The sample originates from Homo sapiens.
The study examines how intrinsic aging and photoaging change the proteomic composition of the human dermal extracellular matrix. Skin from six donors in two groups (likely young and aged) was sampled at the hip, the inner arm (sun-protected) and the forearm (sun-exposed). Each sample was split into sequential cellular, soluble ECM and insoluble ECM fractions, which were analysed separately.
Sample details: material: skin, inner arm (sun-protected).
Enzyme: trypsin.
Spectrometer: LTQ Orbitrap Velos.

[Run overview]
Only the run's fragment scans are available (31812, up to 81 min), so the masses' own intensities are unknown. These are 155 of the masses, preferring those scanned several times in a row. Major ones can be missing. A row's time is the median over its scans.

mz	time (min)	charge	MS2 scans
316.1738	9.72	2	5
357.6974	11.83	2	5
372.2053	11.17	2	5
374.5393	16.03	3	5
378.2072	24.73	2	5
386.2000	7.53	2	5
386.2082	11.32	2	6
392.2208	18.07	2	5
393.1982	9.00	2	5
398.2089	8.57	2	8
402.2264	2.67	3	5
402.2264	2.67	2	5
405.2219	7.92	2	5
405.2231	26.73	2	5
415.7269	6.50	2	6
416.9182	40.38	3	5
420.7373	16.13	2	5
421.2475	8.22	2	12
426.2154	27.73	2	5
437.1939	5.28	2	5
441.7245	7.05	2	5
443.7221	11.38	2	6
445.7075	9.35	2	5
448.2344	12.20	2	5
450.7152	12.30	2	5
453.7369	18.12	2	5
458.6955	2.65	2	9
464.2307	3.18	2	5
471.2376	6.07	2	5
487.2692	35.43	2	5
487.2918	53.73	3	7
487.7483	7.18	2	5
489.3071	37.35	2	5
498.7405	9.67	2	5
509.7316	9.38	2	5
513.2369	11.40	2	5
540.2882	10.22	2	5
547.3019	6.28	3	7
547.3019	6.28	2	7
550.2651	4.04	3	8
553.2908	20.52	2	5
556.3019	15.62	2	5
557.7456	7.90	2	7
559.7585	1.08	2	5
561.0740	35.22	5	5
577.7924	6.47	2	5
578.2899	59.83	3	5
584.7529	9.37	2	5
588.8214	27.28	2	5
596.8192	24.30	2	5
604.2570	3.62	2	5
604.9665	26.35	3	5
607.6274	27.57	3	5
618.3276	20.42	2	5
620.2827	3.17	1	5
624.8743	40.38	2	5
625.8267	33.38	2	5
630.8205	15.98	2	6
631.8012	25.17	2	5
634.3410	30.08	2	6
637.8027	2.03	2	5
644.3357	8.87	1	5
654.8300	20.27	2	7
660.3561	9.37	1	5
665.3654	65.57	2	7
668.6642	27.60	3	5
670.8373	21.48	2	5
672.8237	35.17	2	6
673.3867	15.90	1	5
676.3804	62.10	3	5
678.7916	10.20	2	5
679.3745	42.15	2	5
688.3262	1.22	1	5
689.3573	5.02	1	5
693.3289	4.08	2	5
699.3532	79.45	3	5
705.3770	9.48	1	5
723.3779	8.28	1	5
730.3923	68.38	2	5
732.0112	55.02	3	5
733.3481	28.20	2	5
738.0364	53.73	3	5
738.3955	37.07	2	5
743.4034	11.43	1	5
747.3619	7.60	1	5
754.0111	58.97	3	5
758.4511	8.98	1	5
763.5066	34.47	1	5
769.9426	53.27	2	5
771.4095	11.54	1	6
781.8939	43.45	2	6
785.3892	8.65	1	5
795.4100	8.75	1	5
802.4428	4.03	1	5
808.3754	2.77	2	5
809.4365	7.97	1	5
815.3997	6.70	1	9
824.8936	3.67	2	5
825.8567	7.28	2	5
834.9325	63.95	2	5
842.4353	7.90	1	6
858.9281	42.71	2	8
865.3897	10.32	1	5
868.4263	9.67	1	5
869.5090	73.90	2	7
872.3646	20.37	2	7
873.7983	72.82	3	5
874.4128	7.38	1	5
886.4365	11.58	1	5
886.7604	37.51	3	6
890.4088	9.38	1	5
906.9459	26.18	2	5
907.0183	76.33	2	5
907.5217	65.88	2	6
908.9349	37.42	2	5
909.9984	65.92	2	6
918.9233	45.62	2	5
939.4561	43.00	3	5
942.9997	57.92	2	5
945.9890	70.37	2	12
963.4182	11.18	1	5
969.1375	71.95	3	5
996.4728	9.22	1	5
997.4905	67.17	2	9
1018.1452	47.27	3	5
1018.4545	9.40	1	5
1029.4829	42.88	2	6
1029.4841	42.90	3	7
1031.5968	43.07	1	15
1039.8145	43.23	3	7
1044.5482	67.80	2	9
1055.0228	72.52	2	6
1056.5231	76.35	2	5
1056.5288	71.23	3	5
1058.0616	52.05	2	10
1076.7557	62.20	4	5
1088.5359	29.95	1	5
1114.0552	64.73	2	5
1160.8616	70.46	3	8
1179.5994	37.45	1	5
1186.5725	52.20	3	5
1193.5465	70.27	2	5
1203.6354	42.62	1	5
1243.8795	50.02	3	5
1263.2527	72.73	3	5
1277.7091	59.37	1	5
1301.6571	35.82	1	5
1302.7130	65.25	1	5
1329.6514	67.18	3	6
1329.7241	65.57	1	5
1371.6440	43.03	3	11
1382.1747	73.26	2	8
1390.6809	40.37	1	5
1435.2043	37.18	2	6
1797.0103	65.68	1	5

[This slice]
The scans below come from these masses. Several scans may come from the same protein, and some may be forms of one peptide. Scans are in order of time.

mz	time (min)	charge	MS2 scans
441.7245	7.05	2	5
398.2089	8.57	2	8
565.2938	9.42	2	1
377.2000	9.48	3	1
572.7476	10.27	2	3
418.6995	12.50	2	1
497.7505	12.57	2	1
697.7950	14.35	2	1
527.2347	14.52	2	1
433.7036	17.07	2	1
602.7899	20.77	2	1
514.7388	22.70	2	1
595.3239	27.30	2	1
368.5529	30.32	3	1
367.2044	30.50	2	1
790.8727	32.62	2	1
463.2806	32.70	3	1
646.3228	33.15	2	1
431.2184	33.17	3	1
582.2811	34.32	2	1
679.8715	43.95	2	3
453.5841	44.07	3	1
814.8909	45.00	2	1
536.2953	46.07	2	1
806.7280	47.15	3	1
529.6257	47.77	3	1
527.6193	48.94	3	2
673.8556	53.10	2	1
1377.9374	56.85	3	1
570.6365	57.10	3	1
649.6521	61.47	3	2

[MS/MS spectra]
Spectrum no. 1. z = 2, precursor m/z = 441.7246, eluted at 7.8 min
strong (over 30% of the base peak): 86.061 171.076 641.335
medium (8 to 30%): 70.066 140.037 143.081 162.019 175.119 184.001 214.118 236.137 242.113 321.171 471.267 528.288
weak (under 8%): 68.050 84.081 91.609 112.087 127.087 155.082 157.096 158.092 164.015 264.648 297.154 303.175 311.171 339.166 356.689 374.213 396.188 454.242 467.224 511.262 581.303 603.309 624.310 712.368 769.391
Proposed peptide: SGPPPGSQR
Confidence in the match: 0.90
Not ruled out: none found
From: Protein NCBP2AS2 (NCBP2AS2, Q69YL0)
Interpreted peaks: 70.07 immonium P, 112.09 immonium R-NH3, 158.09 y1-NH3, 175.12 y1, 214.12 a3, 242.11 b3, 303.18 y2, 311.17 a4, 321.17 y6++, 339.17 b4, 467.22 internal PPGSQ, 624.31 y6-NH3, 641.34 y6

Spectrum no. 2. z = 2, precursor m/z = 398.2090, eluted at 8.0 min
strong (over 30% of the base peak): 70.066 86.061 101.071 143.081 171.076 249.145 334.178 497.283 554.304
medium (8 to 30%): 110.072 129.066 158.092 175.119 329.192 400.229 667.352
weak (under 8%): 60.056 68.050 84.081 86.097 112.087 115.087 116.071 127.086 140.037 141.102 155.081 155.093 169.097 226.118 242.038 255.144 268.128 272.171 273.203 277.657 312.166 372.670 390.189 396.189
Proposed peptide: not identified

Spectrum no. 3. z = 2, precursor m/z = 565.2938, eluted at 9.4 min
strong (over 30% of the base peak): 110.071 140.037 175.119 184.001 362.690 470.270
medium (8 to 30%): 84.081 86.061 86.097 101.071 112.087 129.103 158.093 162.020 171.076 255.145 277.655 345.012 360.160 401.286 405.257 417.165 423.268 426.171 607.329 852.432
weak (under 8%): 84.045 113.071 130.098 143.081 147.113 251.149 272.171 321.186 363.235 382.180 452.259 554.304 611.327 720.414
Proposed peptide: NTGHLHPTPR
Confidence in the match: 0.98
Not ruled out: none found
From: Isoform 3 of Dystonin (DST, Q03001-3)
Interpreted peaks: 86.10 immonium L/I, 110.07 immonium H, 112.09 immonium R-NH3, 158.09 y1-NH3, 175.12 y1, 255.15 y2-NH3, 272.17 y2, 452.26 y4-H2O, 470.27 y4, 607.33 y5, 720.41 y6

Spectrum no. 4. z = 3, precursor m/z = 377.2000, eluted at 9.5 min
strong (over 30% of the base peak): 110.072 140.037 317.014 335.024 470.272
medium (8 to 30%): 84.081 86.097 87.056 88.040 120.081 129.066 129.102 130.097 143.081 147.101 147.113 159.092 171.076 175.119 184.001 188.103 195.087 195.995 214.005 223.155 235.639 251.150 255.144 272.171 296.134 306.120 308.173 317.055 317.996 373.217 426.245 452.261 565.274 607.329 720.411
Same neutral mass as scan 3, at another charge and at about the same time. The peaks in common include that scan's y1, y2, y4, y5 and y6.
Proposed peptide: NTGHLHPTPR
Confidence in the match: 0.99
Not ruled out: none found
From: Isoform 3 of Dystonin (DST, Q03001-3)
Interpreted peaks: 86.10 immonium L/I, 87.06 a1, 110.07 immonium H, 175.12 y1, 188.10 a2, 195.09 internal GH, 223.16 internal HL-CO, 235.64 y4++, 251.15 internal HL, 255.14 y2-NH3, 272.17 y2, 296.13 internal TGH, 308.17 internal GHL, 373.22 y3, 452.26 y4-H2O, 470.27 y4, 607.33 y5, 720.41 y6

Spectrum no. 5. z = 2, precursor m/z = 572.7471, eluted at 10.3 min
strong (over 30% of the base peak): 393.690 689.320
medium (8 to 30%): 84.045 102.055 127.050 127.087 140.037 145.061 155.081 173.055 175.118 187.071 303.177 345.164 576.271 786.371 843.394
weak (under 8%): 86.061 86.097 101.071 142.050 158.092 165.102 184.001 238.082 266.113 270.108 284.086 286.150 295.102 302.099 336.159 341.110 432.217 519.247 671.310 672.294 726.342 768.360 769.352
Proposed peptide: GDEGPP(+15.99)GSEGAR
Confidence in the match: 0.90
Not ruled out: none found
From: Collagen alpha-1(VI) chain (COL6A1, P12109)
Interpreted peaks: 84.05 immonium E-H2O, 102.06 immonium E, 127.09 internal GP-CO, 145.06 a2, 155.08 internal GP, 158.09 y1-NH3, 173.06 b2, 175.12 y1, 187.07 internal EG, 284.09 b3-H2O, 286.15 y3-NH3, 302.10 b3, 303.18 y3, 336.16 y7-H2O++, 341.11 b4-H2O, 345.16 y7++, 393.69 y8++, 432.22 y4, 519.25 y5, 576.27 y6, 671.31 y7-H2O, 672.29 y7-NH3, 689.32 y7, 768.36 y8-H2O, 769.35 y8-NH3, 786.37 y8, 843.39 y9

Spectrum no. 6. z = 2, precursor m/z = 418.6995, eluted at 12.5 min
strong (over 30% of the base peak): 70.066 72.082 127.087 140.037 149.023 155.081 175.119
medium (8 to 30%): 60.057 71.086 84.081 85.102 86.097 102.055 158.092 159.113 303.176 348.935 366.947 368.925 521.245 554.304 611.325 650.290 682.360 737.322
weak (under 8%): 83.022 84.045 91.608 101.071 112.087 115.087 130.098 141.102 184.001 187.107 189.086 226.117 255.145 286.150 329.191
Proposed peptide: VSESMQR
Confidence in the match: 0.99
Not ruled out: none found
From: Collagen alpha-1(XVII) chain (COL17A1, Q9UMD9)
Interpreted peaks: 72.08 immonium V, 84.05 immonium E-H2O, 101.07 immonium Q, 102.06 immonium E, 112.09 immonium R-NH3, 158.09 y1-NH3, 159.11 a2, 175.12 y1, 187.11 b2, 286.15 y2-NH3, 303.18 y2, 521.25 y4, 650.29 y5, 737.32 y6
Probable co-eluting peptide: GPAGPQGPR (2+, m/z 418.72): 155.08 b2, 226.12 b3, 329.19 y3, 554.30 y5, 611.33 y6, 682.36 y7

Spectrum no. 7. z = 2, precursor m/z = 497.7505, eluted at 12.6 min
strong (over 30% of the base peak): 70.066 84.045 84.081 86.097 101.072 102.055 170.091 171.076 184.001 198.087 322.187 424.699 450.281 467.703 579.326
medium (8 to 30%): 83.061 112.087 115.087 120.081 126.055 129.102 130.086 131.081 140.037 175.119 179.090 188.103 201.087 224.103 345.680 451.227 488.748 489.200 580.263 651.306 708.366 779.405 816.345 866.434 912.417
Proposed peptide: QSAEEFRK
Confidence in the match: 0.99
Not ruled out: none found
From: Isoform 3 of Dystonin (DST, Q03001-3)
Interpreted peaks: 84.05 immonium E-H2O, 84.08 immonium K-NH3, 101.07 a1, 102.06 immonium E, 112.09 immonium R-NH3, 120.08 immonium F, 129.10 y1-H2O, 130.09 y1-NH3, 188.10 a2, 198.09 b2-H2O, 345.68 y5-H2O++, 424.70 b7++, 450.28 y3, 488.75 parent-H2O++, 579.33 y4, 708.37 y5, 779.41 y6, 866.43 y7

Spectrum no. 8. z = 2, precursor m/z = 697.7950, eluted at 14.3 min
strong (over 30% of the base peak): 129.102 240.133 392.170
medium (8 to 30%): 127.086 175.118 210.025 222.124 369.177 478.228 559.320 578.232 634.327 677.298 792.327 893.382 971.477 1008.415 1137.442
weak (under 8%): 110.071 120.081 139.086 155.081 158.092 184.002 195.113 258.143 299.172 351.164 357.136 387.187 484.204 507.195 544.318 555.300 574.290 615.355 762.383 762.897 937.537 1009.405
Proposed peptide: EKEDTDVADGC(+57.02)R
Confidence in the match: 0.99
Not ruled out: none found
From: Protein AHNAK2 (AHNAK2, Q8IVF2)
Interpreted peaks: 158.09 y1-NH3, 175.12 y1, 240.13 b2-H2O, 258.14 b2, 369.18 b3-H2O, 387.19 b3, 392.17 y3, 484.20 b4-H2O, 507.20 y4, 578.23 y5, 677.30 y6, 792.33 y7, 893.38 y8, 1137.44 y10

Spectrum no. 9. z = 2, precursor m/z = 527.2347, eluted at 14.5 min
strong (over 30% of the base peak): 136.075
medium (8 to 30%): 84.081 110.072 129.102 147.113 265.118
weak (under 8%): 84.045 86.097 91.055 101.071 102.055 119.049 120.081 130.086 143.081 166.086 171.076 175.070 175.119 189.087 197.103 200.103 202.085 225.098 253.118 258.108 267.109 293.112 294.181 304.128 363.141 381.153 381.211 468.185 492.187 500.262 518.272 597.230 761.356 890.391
Proposed peptide: YENEHSFK
Confidence in the match: 0.99
Not ruled out: none found
From: Keratin, type I cytoskeletal 23 (KRT23, Q9C075) (or a close relative)
Interpreted peaks: 84.05 immonium E-H2O, 84.08 immonium K-NH3, 102.06 immonium E, 110.07 immonium H, 120.08 immonium F, 129.10 y1-H2O, 130.09 y1-NH3, 136.08 immonium Y, 147.11 y1, 197.10 internal HS-CO, 225.10 internal HS, 265.12 a2, 267.11 internal EH, 293.11 b2, 294.18 y2, 363.14 internal NEH-H2O, 381.15 internal NEH, 381.21 y3, 468.19 internal NEHS, 500.26 y4-H2O, 518.27 y4, 761.36 y6, 890.39 y7

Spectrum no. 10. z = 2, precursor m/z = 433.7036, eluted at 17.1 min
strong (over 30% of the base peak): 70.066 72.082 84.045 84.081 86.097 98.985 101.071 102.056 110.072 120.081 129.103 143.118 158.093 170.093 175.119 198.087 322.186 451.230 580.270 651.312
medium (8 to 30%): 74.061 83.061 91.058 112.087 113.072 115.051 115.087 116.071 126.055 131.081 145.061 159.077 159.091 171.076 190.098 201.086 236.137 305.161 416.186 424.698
Relative to scan 7, the neutral mass is about 128.09 Da lighter. Shifted by that mass: scan 7's y3 to 322.19 (y2 here), y4 to 451.23 (y3 here), y5 to 580.27 (y4 here), y6 to 651.31 (y5 here).
Proposed peptide: QSAEEFR
Confidence in the match: 0.99
Not ruled out: none found
From: Isoform 3 of Dystonin (DST, Q03001-3)
Interpreted peaks: 84.05 immonium E-H2O, 101.07 a1, 102.06 immonium E, 112.09 immonium R-NH3, 120.08 immonium F, 158.09 y1-NH3, 175.12 y1, 198.09 b2-H2O, 305.16 y2-NH3, 322.19 y2, 424.70 parent-H2O++, 451.23 y3, 580.27 y4, 651.31 y5

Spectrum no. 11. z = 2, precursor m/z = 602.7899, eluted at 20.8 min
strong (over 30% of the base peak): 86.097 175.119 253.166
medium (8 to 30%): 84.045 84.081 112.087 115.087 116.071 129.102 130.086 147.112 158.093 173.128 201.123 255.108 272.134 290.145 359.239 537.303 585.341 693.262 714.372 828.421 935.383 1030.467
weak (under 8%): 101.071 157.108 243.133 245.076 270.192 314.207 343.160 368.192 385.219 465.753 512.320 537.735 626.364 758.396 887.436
Proposed peptide: LRLENC(+57.02)EDR
Confidence in the match: 0.99
Not ruled out: none found
From: Isoform 3 of Dystonin (DST, Q03001-3) (or a close relative)
Interpreted peaks: 84.05 immonium E-H2O, 86.10 immonium L/I, 112.09 immonium R-NH3, 157.11 y1-H2O, 158.09 y1-NH3, 175.12 y1, 243.13 internal LE, 245.08 internal ED, 253.17 b2-NH3, 270.19 b2, 272.13 y2-H2O, 290.15 y2, 512.32 b4, 537.74 y8-NH3++, 626.36 b5, 693.26 y5, 935.38 y7, 1030.47 b8

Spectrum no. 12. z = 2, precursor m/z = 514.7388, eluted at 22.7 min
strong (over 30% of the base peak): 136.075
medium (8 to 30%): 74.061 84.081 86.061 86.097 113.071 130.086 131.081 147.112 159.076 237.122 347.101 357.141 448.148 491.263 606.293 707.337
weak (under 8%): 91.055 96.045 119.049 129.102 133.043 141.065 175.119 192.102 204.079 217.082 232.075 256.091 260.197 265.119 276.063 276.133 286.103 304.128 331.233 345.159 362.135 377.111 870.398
Proposed peptide: GTYTDC(+57.02)AIK
Confidence in the match: 0.99
Not ruled out: none found
From: Collagen alpha-1(VI) chain (COL6A1, P12109)
Interpreted peaks: 74.06 immonium T, 84.08 immonium K-NH3, 86.10 immonium L/I, 129.10 y1-H2O, 130.09 y1-NH3, 131.08 a2, 133.04 immonium C(cam), 136.08 immonium Y, 141.07 b2-H2O, 147.11 y1, 159.08 b2, 204.08 internal C(+57.02)A-CO, 217.08 internal TD, 232.08 internal C(+57.02)A, 237.12 internal TY-CO, 260.20 y2, 265.12 internal TY, 276.06 internal DC(+57.02), 304.13 b3-H2O, 331.23 y3, 345.16 internal C(+57.02)AI, 347.10 internal DC(+57.02)A, 377.11 internal TDC(+57.02), 448.15 internal TDC(+57.02)A, 491.26 y4, 606.29 y5, 707.34 y6, 870.40 y7

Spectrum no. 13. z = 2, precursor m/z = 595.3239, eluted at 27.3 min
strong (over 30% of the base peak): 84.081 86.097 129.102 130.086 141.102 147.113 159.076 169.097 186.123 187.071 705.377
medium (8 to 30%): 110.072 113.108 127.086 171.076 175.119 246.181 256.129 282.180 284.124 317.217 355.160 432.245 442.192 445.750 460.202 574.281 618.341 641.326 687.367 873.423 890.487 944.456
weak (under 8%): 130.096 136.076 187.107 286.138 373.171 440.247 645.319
Proposed peptide: DALK(+57.02)SSVDAVK
Confidence in the match: 0.90
Not ruled out: none found
From: Collagen alpha-1(VI) chain (COL6A1, P12109)
Interpreted peaks: 84.08 immonium K-NH3, 86.10 immonium L/I, 129.10 y1-H2O, 130.09 y1-NH3, 147.11 y1, 159.08 a2, 169.10 internal SV-H2O, 187.07 b2, 187.11 internal SV, 246.18 y2, 286.14 internal VDA, 317.22 y3, 373.17 internal SVDA, 432.25 y4, 445.75 y8++, 618.34 y6, 641.33 b6-H2O, 687.37 y7-H2O, 705.38 y7, 873.42 b8, 890.49 y8, 944.46 b9

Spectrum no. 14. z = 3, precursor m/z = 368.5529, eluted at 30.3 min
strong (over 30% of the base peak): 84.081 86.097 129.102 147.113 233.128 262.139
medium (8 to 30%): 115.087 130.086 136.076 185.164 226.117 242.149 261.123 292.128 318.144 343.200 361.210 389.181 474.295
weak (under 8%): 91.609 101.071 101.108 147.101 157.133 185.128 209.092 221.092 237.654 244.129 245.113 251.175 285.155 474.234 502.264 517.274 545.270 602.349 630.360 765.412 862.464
Proposed peptide: LKPYGALVDK
Confidence in the match: 0.99
Not ruled out: none found
From: Collagen alpha-1(VI) chain (COL6A1, P12109)
Interpreted peaks: 84.08 immonium K-NH3, 86.10 immonium L/I, 101.11 immonium K, 129.10 y1-H2O, 130.09 y1-NH3, 136.08 immonium Y, 147.11 y1, 157.13 internal AL-CO, 185.13 internal AL, 221.09 internal YG, 233.13 internal PY-CO, 242.15 internal GAL, 244.13 y2-H2O, 245.11 y2-NH3, 261.12 internal PY, 262.14 y2, 292.13 internal YGA, 318.14 internal PYG, 343.20 y3-H2O, 361.21 y3, 389.18 internal PYGA, 474.30 y4, 502.26 internal PYGAL, 602.35 y6, 630.36 b6, 765.41 y7, 862.46 y8

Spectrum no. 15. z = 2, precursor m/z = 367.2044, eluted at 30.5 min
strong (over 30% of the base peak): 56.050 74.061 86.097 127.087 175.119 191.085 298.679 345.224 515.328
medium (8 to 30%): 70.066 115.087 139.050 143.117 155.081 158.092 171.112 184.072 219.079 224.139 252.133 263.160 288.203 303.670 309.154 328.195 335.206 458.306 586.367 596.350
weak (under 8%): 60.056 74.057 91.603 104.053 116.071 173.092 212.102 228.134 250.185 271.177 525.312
Proposed peptide: M(+15.99)AAGVIR
Confidence in the match: 0.45
Not ruled out: SMGAIVR 0.20
Another sequence also explains some of the peaks.
Interpreted peaks for the first candidate: 86.10 immonium L/I, 104.05 immonium M, 155.08 b2-CH4SO, 158.09 y1-NH3, 175.12 y1, 191.09 a2, 219.08 b2, 228.13 internal AGV, 271.18 y2-NH3, 288.20 y2, 335.21 parent-CH4SO++, 515.33 y5, 586.37 y6

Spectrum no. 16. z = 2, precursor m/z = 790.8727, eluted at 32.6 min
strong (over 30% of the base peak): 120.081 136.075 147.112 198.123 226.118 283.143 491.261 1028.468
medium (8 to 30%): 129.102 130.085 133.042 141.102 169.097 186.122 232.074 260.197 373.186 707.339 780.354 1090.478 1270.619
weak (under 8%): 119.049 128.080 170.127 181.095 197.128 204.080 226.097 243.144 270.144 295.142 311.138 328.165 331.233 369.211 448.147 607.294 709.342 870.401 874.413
Compared with scan 12, this peptide measures about 552.27 Da heavier. Recurring here: scan 12's y1, y2, y3, y4, y6 and y7.
Proposed peptide: YFGK(+57.02)GTYTDC(+57.02)AIK
Confidence in the match: 0.75
Not ruled out: none found
From: Collagen alpha-1(VI) chain (COL6A1, P12109), if the peptide is right
Interpreted peaks: 120.08 immonium F, 129.10 y1-H2O, 130.09 y1-NH3, 133.04 immonium C(cam), 136.08 immonium Y, 147.11 y1, 204.08 internal C(+57.02)A-CO, 232.07 internal C(+57.02)A, 243.14 internal GK(+57.02), 260.20 y2, 283.14 a2, 311.14 b2, 331.23 y3, 448.15 internal TDC(+57.02)A, 491.26 y4, 607.29 y10++, 707.34 y6, 709.34 y12++, 870.40 y7, 874.41 b7, 1028.47 y9, 1090.48 b9, 1270.62 y11

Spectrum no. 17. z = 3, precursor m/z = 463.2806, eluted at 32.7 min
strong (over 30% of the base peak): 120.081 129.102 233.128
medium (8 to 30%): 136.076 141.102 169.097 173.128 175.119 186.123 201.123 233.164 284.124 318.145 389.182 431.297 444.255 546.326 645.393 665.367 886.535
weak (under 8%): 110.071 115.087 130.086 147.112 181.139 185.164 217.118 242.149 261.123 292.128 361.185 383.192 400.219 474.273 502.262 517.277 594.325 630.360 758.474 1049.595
Compared with scan 14, the neutral mass is about 284.18 Da heavier. Shared peaks include that scan's b6 and y1. Moved by the same mass: scan 14's y2 to 546.33 (y4 here), y3 to 645.39 (y5 here), y4 to 758.47 (y6 here), y6 to 886.54 (y8 here), y7 to 1049.60 (y9 here).
Proposed peptide: LKPYGALVDK(+57.02)VK
Confidence in the match: 0.75
Not ruled out: none found
From: Collagen alpha-1(VI) chain (COL6A1, P12109), if the peptide is right
Interpreted peaks: 129.10 y1-H2O, 130.09 y1-NH3, 136.08 immonium Y, 147.11 y1, 431.30 y3, 546.33 y4, 630.36 b6, 645.39 y5, 758.47 y6, 886.54 y8, 1049.60 y9

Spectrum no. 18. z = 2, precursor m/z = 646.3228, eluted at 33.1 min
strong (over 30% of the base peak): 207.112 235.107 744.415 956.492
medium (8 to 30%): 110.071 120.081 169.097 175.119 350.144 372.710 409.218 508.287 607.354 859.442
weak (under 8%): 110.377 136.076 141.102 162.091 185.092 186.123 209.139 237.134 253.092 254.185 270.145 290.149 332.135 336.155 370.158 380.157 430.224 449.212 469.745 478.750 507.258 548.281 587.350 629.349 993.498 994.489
Proposed peptide: SFTPDHVVYAR
Confidence in the match: 0.99
Not ruled out: none found
From: Caveolae-associated protein 1 (CAVIN1, Q6NZI2)
Interpreted peaks: 110.07 immonium H, 120.08 immonium F, 136.08 immonium Y, 175.12 y1, 207.11 a2, 209.14 internal HV-CO, 235.11 b2, 237.13 internal HV, 253.09 internal DH, 336.16 b3, 350.14 internal PDH, 372.71 y6++, 409.22 y3, 430.22 y7++, 449.21 internal PDHV, 469.75 y8-H2O++, 478.75 y8++, 508.29 y4, 548.28 internal PDHVV, 607.35 y5, 744.42 y6, 859.44 y7, 956.49 y8

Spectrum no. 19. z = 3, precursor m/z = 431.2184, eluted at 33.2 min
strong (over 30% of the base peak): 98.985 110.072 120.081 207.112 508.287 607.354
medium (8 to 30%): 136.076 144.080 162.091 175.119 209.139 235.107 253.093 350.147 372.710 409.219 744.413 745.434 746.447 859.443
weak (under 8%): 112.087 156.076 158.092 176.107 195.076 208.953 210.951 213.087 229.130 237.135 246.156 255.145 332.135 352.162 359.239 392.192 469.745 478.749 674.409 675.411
The same neutral mass as scan 18, at another charge and at about the same time. Shared peaks include scan 18's y1, y3, y4, y5, y6, y6++, y7 and y8++.
Proposed peptide: SFTPDHVVYAR
Confidence in the match: 0.99
Not ruled out: none found
From: Caveolae-associated protein 1 (CAVIN1, Q6NZI2)
Interpreted peaks: 110.07 immonium H, 112.09 immonium R-NH3, 120.08 immonium F, 136.08 immonium Y, 158.09 y1-NH3, 175.12 y1, 207.11 a2, 209.14 internal HV-CO, 213.09 internal PD, 229.13 y2-NH3, 235.11 b2, 237.14 internal HV, 246.16 y2, 253.09 internal DH, 350.15 internal PDH, 352.16 internal DHV, 372.71 y6++, 392.19 y3-NH3, 409.22 y3, 469.75 y8-H2O++, 478.75 y8++, 508.29 y4, 607.35 y5, 744.41 y6, 859.44 y7

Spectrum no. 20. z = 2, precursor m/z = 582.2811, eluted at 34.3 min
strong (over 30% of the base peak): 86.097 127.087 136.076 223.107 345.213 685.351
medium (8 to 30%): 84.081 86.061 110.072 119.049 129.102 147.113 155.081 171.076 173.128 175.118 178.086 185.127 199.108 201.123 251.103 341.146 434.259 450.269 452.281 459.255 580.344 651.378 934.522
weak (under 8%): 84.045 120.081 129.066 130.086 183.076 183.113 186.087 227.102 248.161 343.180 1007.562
Proposed peptide: YSLDPENPTK
Confidence in the match: 0.99
Not ruled out: none found
From: Large ribosomal subunit protein uL22 (RPL17, P18621)
Interpreted peaks: 84.05 immonium E-H2O, 84.08 immonium K-NH3, 86.10 immonium L/I, 129.10 y1-H2O, 130.09 y1-NH3, 136.08 immonium Y, 147.11 y1, 173.13 internal SL-CO, 183.11 internal SL-H2O, 199.11 internal PT, 201.12 internal SL, 223.11 a2, 227.10 internal PE, 248.16 y2, 251.10 b2, 341.15 internal PEN, 343.18 y6++, 345.21 y3, 459.26 y4, 685.35 y6

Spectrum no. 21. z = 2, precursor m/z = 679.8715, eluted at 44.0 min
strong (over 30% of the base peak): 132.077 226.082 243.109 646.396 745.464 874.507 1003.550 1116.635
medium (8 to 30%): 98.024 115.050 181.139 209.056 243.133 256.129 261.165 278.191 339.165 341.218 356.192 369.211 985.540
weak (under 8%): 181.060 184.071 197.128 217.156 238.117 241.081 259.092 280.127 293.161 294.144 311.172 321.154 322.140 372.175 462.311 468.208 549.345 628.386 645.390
Proposed peptide: NQLEEVPSALPR(+6.02)
Confidence in the match: 0.99
Not ruled out: none found
From: Prolargin (PRELP, P51888)
Interpreted peaks: 181.14 y1, 197.13 internal VP, 226.08 b2-NH3, 238.12 internal PSA-H2O, 241.08 internal EE-H2O, 243.11 b2, 243.13 internal LE, 256.13 internal PSA, 259.09 internal EE, 261.17 y2-NH3, 278.19 y2, 339.17 b3-NH3, 356.19 b3, 369.21 internal PSAL, 372.18 internal LEE, 462.31 y4, 468.21 b4-NH3, 549.35 y5, 628.39 y6-H2O, 646.40 y6, 745.46 y7, 874.51 y8, 985.54 y9-H2O, 1003.55 y9, 1116.64 y10

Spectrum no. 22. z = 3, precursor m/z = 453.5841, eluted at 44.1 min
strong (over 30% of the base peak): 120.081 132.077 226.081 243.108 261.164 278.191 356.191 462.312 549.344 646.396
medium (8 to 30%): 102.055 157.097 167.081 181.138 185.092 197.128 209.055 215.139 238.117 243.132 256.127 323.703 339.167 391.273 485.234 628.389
The same neutral mass as scan 21, in a different charge state and at about the same time. Recurring here: that scan's b2, b3, y1, y2, y4, y5 and y6.
Proposed peptide: NQLEEVPSALPR(+6.02)
Confidence in the match: 0.99
Not ruled out: none found
From: Prolargin (PRELP, P51888)
Interpreted peaks: 102.06 immonium E, 157.10 internal PS-CO, 167.08 internal PS-H2O, 181.14 y1, 185.09 internal PS, 197.13 internal VP, 215.14 internal LE-CO, 226.08 b2-NH3, 238.12 internal PSA-H2O, 243.11 b2, 243.13 internal LE, 256.13 internal PSA, 261.16 y2-NH3, 278.19 y2, 323.70 y6++, 339.17 b3-NH3, 356.19 b3, 391.27 y3, 462.31 y4, 485.23 b4, 549.34 y5, 628.39 y6-H2O, 646.40 y6

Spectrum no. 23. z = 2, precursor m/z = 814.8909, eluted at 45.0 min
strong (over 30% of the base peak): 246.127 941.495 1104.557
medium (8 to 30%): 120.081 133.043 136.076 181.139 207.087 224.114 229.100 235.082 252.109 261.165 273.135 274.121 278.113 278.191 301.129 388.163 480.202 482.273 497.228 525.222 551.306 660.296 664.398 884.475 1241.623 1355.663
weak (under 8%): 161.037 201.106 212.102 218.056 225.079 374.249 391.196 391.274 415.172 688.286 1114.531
Proposed peptide: C(+57.02)INHYGGYLC(+57.02)LPR(+6.02)
Confidence in the match: 0.99
Not ruled out: none found
From: EGF-containing fibulin-like extracellular matrix protein 2 (EFEMP2, O95967)
Interpreted peaks: 133.04 a1, 136.08 immonium Y, 181.14 y1, 224.11 internal NH-CO, 246.13 a2, 252.11 internal NH, 261.17 y2-NH3, 273.14 internal HY-CO, 274.12 b2, 278.11 internal YGG, 278.19 y2, 301.13 internal HY, 374.25 y3-NH3, 388.16 b3, 391.20 internal GGYL, 391.27 y3, 415.17 internal NHY, 497.23 a4, 525.22 b4, 551.31 y4, 688.29 b5, 884.48 y7, 941.50 y8, 1104.56 y9, 1241.62 y10, 1355.66 y11

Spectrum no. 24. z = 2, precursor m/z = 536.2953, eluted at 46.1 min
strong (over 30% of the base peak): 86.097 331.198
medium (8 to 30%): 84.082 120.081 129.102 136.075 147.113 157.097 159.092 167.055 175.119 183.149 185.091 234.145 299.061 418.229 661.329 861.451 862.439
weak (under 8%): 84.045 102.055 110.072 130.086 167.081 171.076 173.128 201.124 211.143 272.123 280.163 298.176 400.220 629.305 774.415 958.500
Proposed peptide: IPSLGWSPSK
Confidence in the match: 0.99
Not ruled out: none found
From: Protein AHNAK2 (AHNAK2, Q8IVF2)
Interpreted peaks: 84.08 immonium K-NH3, 86.10 immonium L/I, 129.10 y1-H2O, 130.09 y1-NH3, 147.11 y1, 157.10 internal PS-CO, 159.09 immonium W, 167.08 internal PS-H2O, 173.13 internal SL-CO, 183.15 a2, 185.09 internal PS, 201.12 internal SL, 211.14 b2, 234.15 y2, 272.12 internal SPS, 280.16 b3-H2O, 298.18 b3, 331.20 y3, 400.22 y4-H2O, 418.23 y4, 661.33 y6, 774.42 y7, 861.45 y8, 958.50 y9

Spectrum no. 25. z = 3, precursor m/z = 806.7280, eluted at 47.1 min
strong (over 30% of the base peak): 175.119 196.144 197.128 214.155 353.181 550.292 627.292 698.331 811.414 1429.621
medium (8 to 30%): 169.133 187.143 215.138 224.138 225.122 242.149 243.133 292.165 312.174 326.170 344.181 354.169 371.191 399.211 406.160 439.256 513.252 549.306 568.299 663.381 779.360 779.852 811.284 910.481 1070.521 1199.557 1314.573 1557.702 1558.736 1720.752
Proposed peptide: QIEITIYKDDEC(+57.02)VLANNSHR
Confidence in the match: 0.99
Not ruled out: none found
From: Isoform 3 of Dystonin (DST, Q03001-3) (or a close relative)
Interpreted peaks: 175.12 y1, 187.14 internal IT-CO, 197.13 internal IT-H2O, 214.16 a2, 215.14 internal IT, 224.14 b2-H2O, 225.12 b2-NH3, 242.15 b2, 243.13 internal IE, 292.17 internal YK, 312.17 y2, 326.17 internal EIT-H2O, 344.18 internal EIT, 353.18 b3-H2O, 354.17 b3-NH3, 371.19 b3, 399.21 y3, 513.25 y4, 568.30 b5-NH3, 627.29 y5, 698.33 y6, 779.36 y13++, 811.41 y7, 910.48 y8, 1070.52 y9, 1199.56 y10, 1314.57 y11, 1429.62 y12, 1557.70 y13, 1720.75 y14

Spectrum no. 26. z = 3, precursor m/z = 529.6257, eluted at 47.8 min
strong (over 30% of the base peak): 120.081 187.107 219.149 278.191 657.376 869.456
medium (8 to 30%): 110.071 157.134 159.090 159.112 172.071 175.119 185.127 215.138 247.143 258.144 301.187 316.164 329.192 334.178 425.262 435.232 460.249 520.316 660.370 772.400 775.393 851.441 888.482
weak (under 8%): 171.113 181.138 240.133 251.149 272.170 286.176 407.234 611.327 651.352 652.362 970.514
Proposed peptide: VFSVAITPDHLEPR(+6.02)
Confidence in the match: 0.99
Not ruled out: none found
From: Collagen alpha-1(VI) chain (COL6A1, P12109)
Interpreted peaks: 110.07 immonium H, 120.08 immonium F, 157.13 internal AI-CO, 159.11 internal SV-CO, 171.11 internal VA, 181.14 y1, 185.13 internal AI, 187.11 internal SV, 215.14 internal IT, 219.15 a2, 240.13 internal SVA-H2O, 247.14 b2, 251.15 internal HL, 258.14 internal SVA, 278.19 y2, 286.18 internal AIT, 316.16 b3-H2O, 329.19 y5++, 334.18 b3, 407.23 y3, 435.23 y7++, 520.32 y4, 657.38 y5, 772.40 y6, 851.44 y7-H2O, 869.46 y7, 970.51 y8

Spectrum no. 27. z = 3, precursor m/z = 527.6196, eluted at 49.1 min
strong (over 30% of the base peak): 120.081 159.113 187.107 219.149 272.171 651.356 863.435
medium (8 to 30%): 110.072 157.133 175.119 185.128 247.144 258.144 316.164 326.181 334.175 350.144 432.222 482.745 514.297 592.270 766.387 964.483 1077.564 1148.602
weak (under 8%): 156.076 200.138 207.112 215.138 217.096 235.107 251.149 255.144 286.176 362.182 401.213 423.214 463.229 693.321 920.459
Compared with scan 26, the neutral mass is about 6.02 Da lighter. The peaks in common include that scan's b2 and b3. Shifted by that mass: that scan's y1 to 175.12, y2 to 272.17, y3 to 401.21, y4 to 514.30, y5 to 651.36.
Proposed peptide: VFSVAITPDHLEPR
Confidence in the match: 0.99
Not ruled out: none found
From: Collagen alpha-1(VI) chain (COL6A1, P12109)
Interpreted peaks: 110.07 immonium H, 120.08 immonium F, 157.13 internal AI-CO, 159.11 internal SV-CO, 175.12 y1, 185.13 internal AI, 187.11 internal SV, 207.11 internal FS-CO, 215.14 internal IT, 217.10 internal FS-H2O, 219.15 a2, 235.11 internal FS, 247.14 b2, 251.15 internal HL, 255.14 y2-NH3, 258.14 internal SVA, 272.17 y2, 286.18 internal AIT, 316.16 b3-H2O, 326.18 y5++, 334.18 b3, 350.14 internal PDH, 401.21 y3, 423.21 y7-H2O++, 432.22 y7++, 463.23 internal PDHL, 482.75 y8++, 514.30 y4, 592.27 internal PDHLE, 651.36 y5, 766.39 y6, 863.44 y7, 964.48 y8, 1077.56 y9, 1148.60 y10

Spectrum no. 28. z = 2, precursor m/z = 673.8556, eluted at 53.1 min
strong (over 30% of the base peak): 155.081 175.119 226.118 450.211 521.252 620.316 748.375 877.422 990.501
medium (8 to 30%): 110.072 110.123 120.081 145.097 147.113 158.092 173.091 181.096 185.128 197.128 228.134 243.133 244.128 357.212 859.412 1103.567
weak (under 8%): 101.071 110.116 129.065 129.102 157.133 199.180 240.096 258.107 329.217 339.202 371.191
Proposed peptide: ATALLEQVAGSMR
Confidence in the match: 0.99
Not ruled out: none found
From: Nesprin-3 (SYNE3, Q6ZMZ3)
Interpreted peaks: 101.07 immonium Q, 129.07 internal AG, 145.10 a2, 155.08 b2-H2O, 157.13 internal AL-CO, 158.09 y1-NH3, 173.09 b2, 175.12 y1, 185.13 internal AL, 226.12 b3-H2O, 228.13 internal QV, 240.10 internal EQ-H2O, 243.13 internal LE, 244.13 b3, 258.11 internal EQ, 329.22 a4, 339.20 b4-H2O, 357.21 b4, 371.19 internal LEQ, 450.21 y4, 521.25 y5, 620.32 y6, 748.38 y7, 859.41 y8-H2O, 877.42 y8, 990.50 y9

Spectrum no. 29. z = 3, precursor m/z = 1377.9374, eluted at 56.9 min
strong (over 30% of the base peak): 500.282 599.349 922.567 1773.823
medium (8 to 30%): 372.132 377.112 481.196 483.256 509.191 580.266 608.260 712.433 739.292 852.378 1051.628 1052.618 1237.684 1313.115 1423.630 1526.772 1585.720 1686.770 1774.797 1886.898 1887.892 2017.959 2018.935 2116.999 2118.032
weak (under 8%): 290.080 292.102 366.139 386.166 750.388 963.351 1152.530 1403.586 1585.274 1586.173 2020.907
Proposed peptide: AEGQSC(+57.02)ESNPNLGYPC(+57.02)NHVMLSC(+57.02)C(+57.02)EGEEPLIVPEVR
Confidence in the match: 0.90
Not ruled out: none found
From: Fibulin-2 (FBLN2, P98095)
Interpreted peaks: 290.08 internal C(+57.02)E, 372.13 internal PC(+57.02)N, 377.11 internal SC(+57.02)E, 386.17 b4, 483.26 y4-NH3, 500.28 y4, 509.19 internal PC(+57.02)NH, 599.35 y5, 608.26 internal PC(+57.02)NHV, 712.43 y6, 922.57 y8, 963.35 b9, 1051.63 y9, 1237.68 y11, 1313.12 y22++, 1526.77 y13, 1686.77 y14, 1773.82 y15, 1886.90 y16, 1887.89 y16 iso1, 2017.96 y17, 2117.00 y18

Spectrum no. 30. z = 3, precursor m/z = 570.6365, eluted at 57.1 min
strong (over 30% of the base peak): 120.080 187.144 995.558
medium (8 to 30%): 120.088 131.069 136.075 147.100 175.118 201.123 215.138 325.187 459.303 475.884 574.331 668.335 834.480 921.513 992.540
Proposed peptide: TLNNQFASFIDK(+57.02)VR
Confidence in the match: 0.75
Not ruled out: none found
From: Keratin, type II cytoskeletal 78 (KRT78, Q8N1N4) (or a close relative), if the peptide is right
Interpreted peaks: 120.08 immonium F, 175.12 y1, 187.14 a2, 215.14 b2, 459.30 y3, 574.33 y4, 834.48 y6, 921.51 y7, 992.54 y8

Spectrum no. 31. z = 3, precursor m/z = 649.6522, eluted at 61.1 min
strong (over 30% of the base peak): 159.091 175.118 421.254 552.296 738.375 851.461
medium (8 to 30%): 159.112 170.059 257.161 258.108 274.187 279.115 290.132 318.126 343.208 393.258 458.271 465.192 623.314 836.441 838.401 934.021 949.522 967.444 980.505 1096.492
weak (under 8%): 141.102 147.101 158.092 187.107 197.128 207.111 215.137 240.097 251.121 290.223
Proposed peptide: IGLHSDSQEELWMFVR
Confidence in the match: 0.99
Not ruled out: none found
From: Collagen alpha-1(XVII) chain (COL17A1, Q9UMD9)
Interpreted peaks: 158.09 y1-NH3, 159.09 immonium W, 175.12 y1, 240.10 internal QE-H2O, 251.12 internal MF-CO, 257.16 y2-NH3, 258.11 internal QE, 274.19 y2, 279.12 internal MF, 290.13 internal WM-CO, 318.13 internal WM, 393.26 a4, 421.25 b4, 465.19 internal WMF, 552.30 y4, 623.31 b6, 738.38 y5, 838.40 b8, 851.46 y6, 967.44 b9, 980.51 y7, 1096.49 b10

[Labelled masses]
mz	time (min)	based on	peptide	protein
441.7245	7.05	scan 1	SGPPPGSQR	NCBP2AS2
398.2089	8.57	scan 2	unknown	-
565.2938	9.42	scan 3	NTGHLHPTPR	DST
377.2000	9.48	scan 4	NTGHLHPTPR	DST
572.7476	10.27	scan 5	GDEGPP(+15.99)GSEGAR	COL6A1
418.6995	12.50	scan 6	VSESMQR	COL17A1
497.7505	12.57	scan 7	QSAEEFRK	DST
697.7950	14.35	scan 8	EKEDTDVADGC(+57.02)R	AHNAK2
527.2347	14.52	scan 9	YENEHSFK	KRT23 (or a close relative)
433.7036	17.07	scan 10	QSAEEFR	DST
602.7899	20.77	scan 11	LRLENC(+57.02)EDR	DST (or a close relative)
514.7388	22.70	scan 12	GTYTDC(+57.02)AIK	COL6A1
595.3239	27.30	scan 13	DALK(+57.02)SSVDAVK	COL6A1
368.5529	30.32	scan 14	LKPYGALVDK	COL6A1
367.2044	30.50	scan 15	M(+15.99)AAGVIR (only a guess)	-
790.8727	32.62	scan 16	YFGK(+57.02)GTYTDC(+57.02)AIK (uncertain)	COL6A1, if the peptide is right
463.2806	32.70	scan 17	LKPYGALVDK(+57.02)VK (uncertain)	COL6A1, if the peptide is right
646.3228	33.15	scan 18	SFTPDHVVYAR	CAVIN1
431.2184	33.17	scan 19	SFTPDHVVYAR	CAVIN1
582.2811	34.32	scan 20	YSLDPENPTK	RPL17
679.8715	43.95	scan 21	NQLEEVPSALPR(+6.02)	PRELP
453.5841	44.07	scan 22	NQLEEVPSALPR(+6.02)	PRELP
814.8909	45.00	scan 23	C(+57.02)INHYGGYLC(+57.02)LPR(+6.02)	EFEMP2
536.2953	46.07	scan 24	IPSLGWSPSK	AHNAK2
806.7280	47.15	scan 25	QIEITIYKDDEC(+57.02)VLANNSHR	DST (or a close relative)
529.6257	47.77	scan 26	VFSVAITPDHLEPR(+6.02)	COL6A1
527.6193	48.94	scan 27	VFSVAITPDHLEPR	COL6A1
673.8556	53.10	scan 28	ATALLEQVAGSMR	SYNE3
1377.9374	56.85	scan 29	AEGQSC(+57.02)ESNPNLGYPC(+57.02)NHVMLSC(+57.02)C(+57.02)EGEEPLIVPEVR	FBLN2
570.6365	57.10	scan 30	TLNNQFASFIDK(+57.02)VR (uncertain)	KRT78 (or a close relative), if the peptide is right
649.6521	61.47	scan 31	IGLHSDSQEELWMFVR	COL17A1

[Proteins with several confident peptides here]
- Scans 3, 4, 7, 10, 11 and 25: 5 peptides of Isoform 3 of Dystonin (DST, Q03001-3). These scans cover residues 574-593, 751-759, 1749-1756 and 1899-1908 of its 2649 residues. 2 of the peptides could also come from a close relative.
- Scans 5, 12, 13, 14, 26 and 27: 5 peptides of Collagen alpha-1(VI) chain (COL6A1, P12109). These scans cover residues 52-61, 111-121, 126-134, 186-199 and 479-490 of its 1028 residues. Scans 16 and 17 may belong here too.
- Scans 6 and 31: 2 peptides of Collagen alpha-1(XVII) chain (COL17A1, Q9UMD9). These scans cover residues 538-553 and 1380-1386 of its 1497 residues.
- Scans 8 and 24: 2 peptides of Protein AHNAK2 (AHNAK2, Q8IVF2). These scans cover residues 215-226 and 587-596 of its 5795 residues.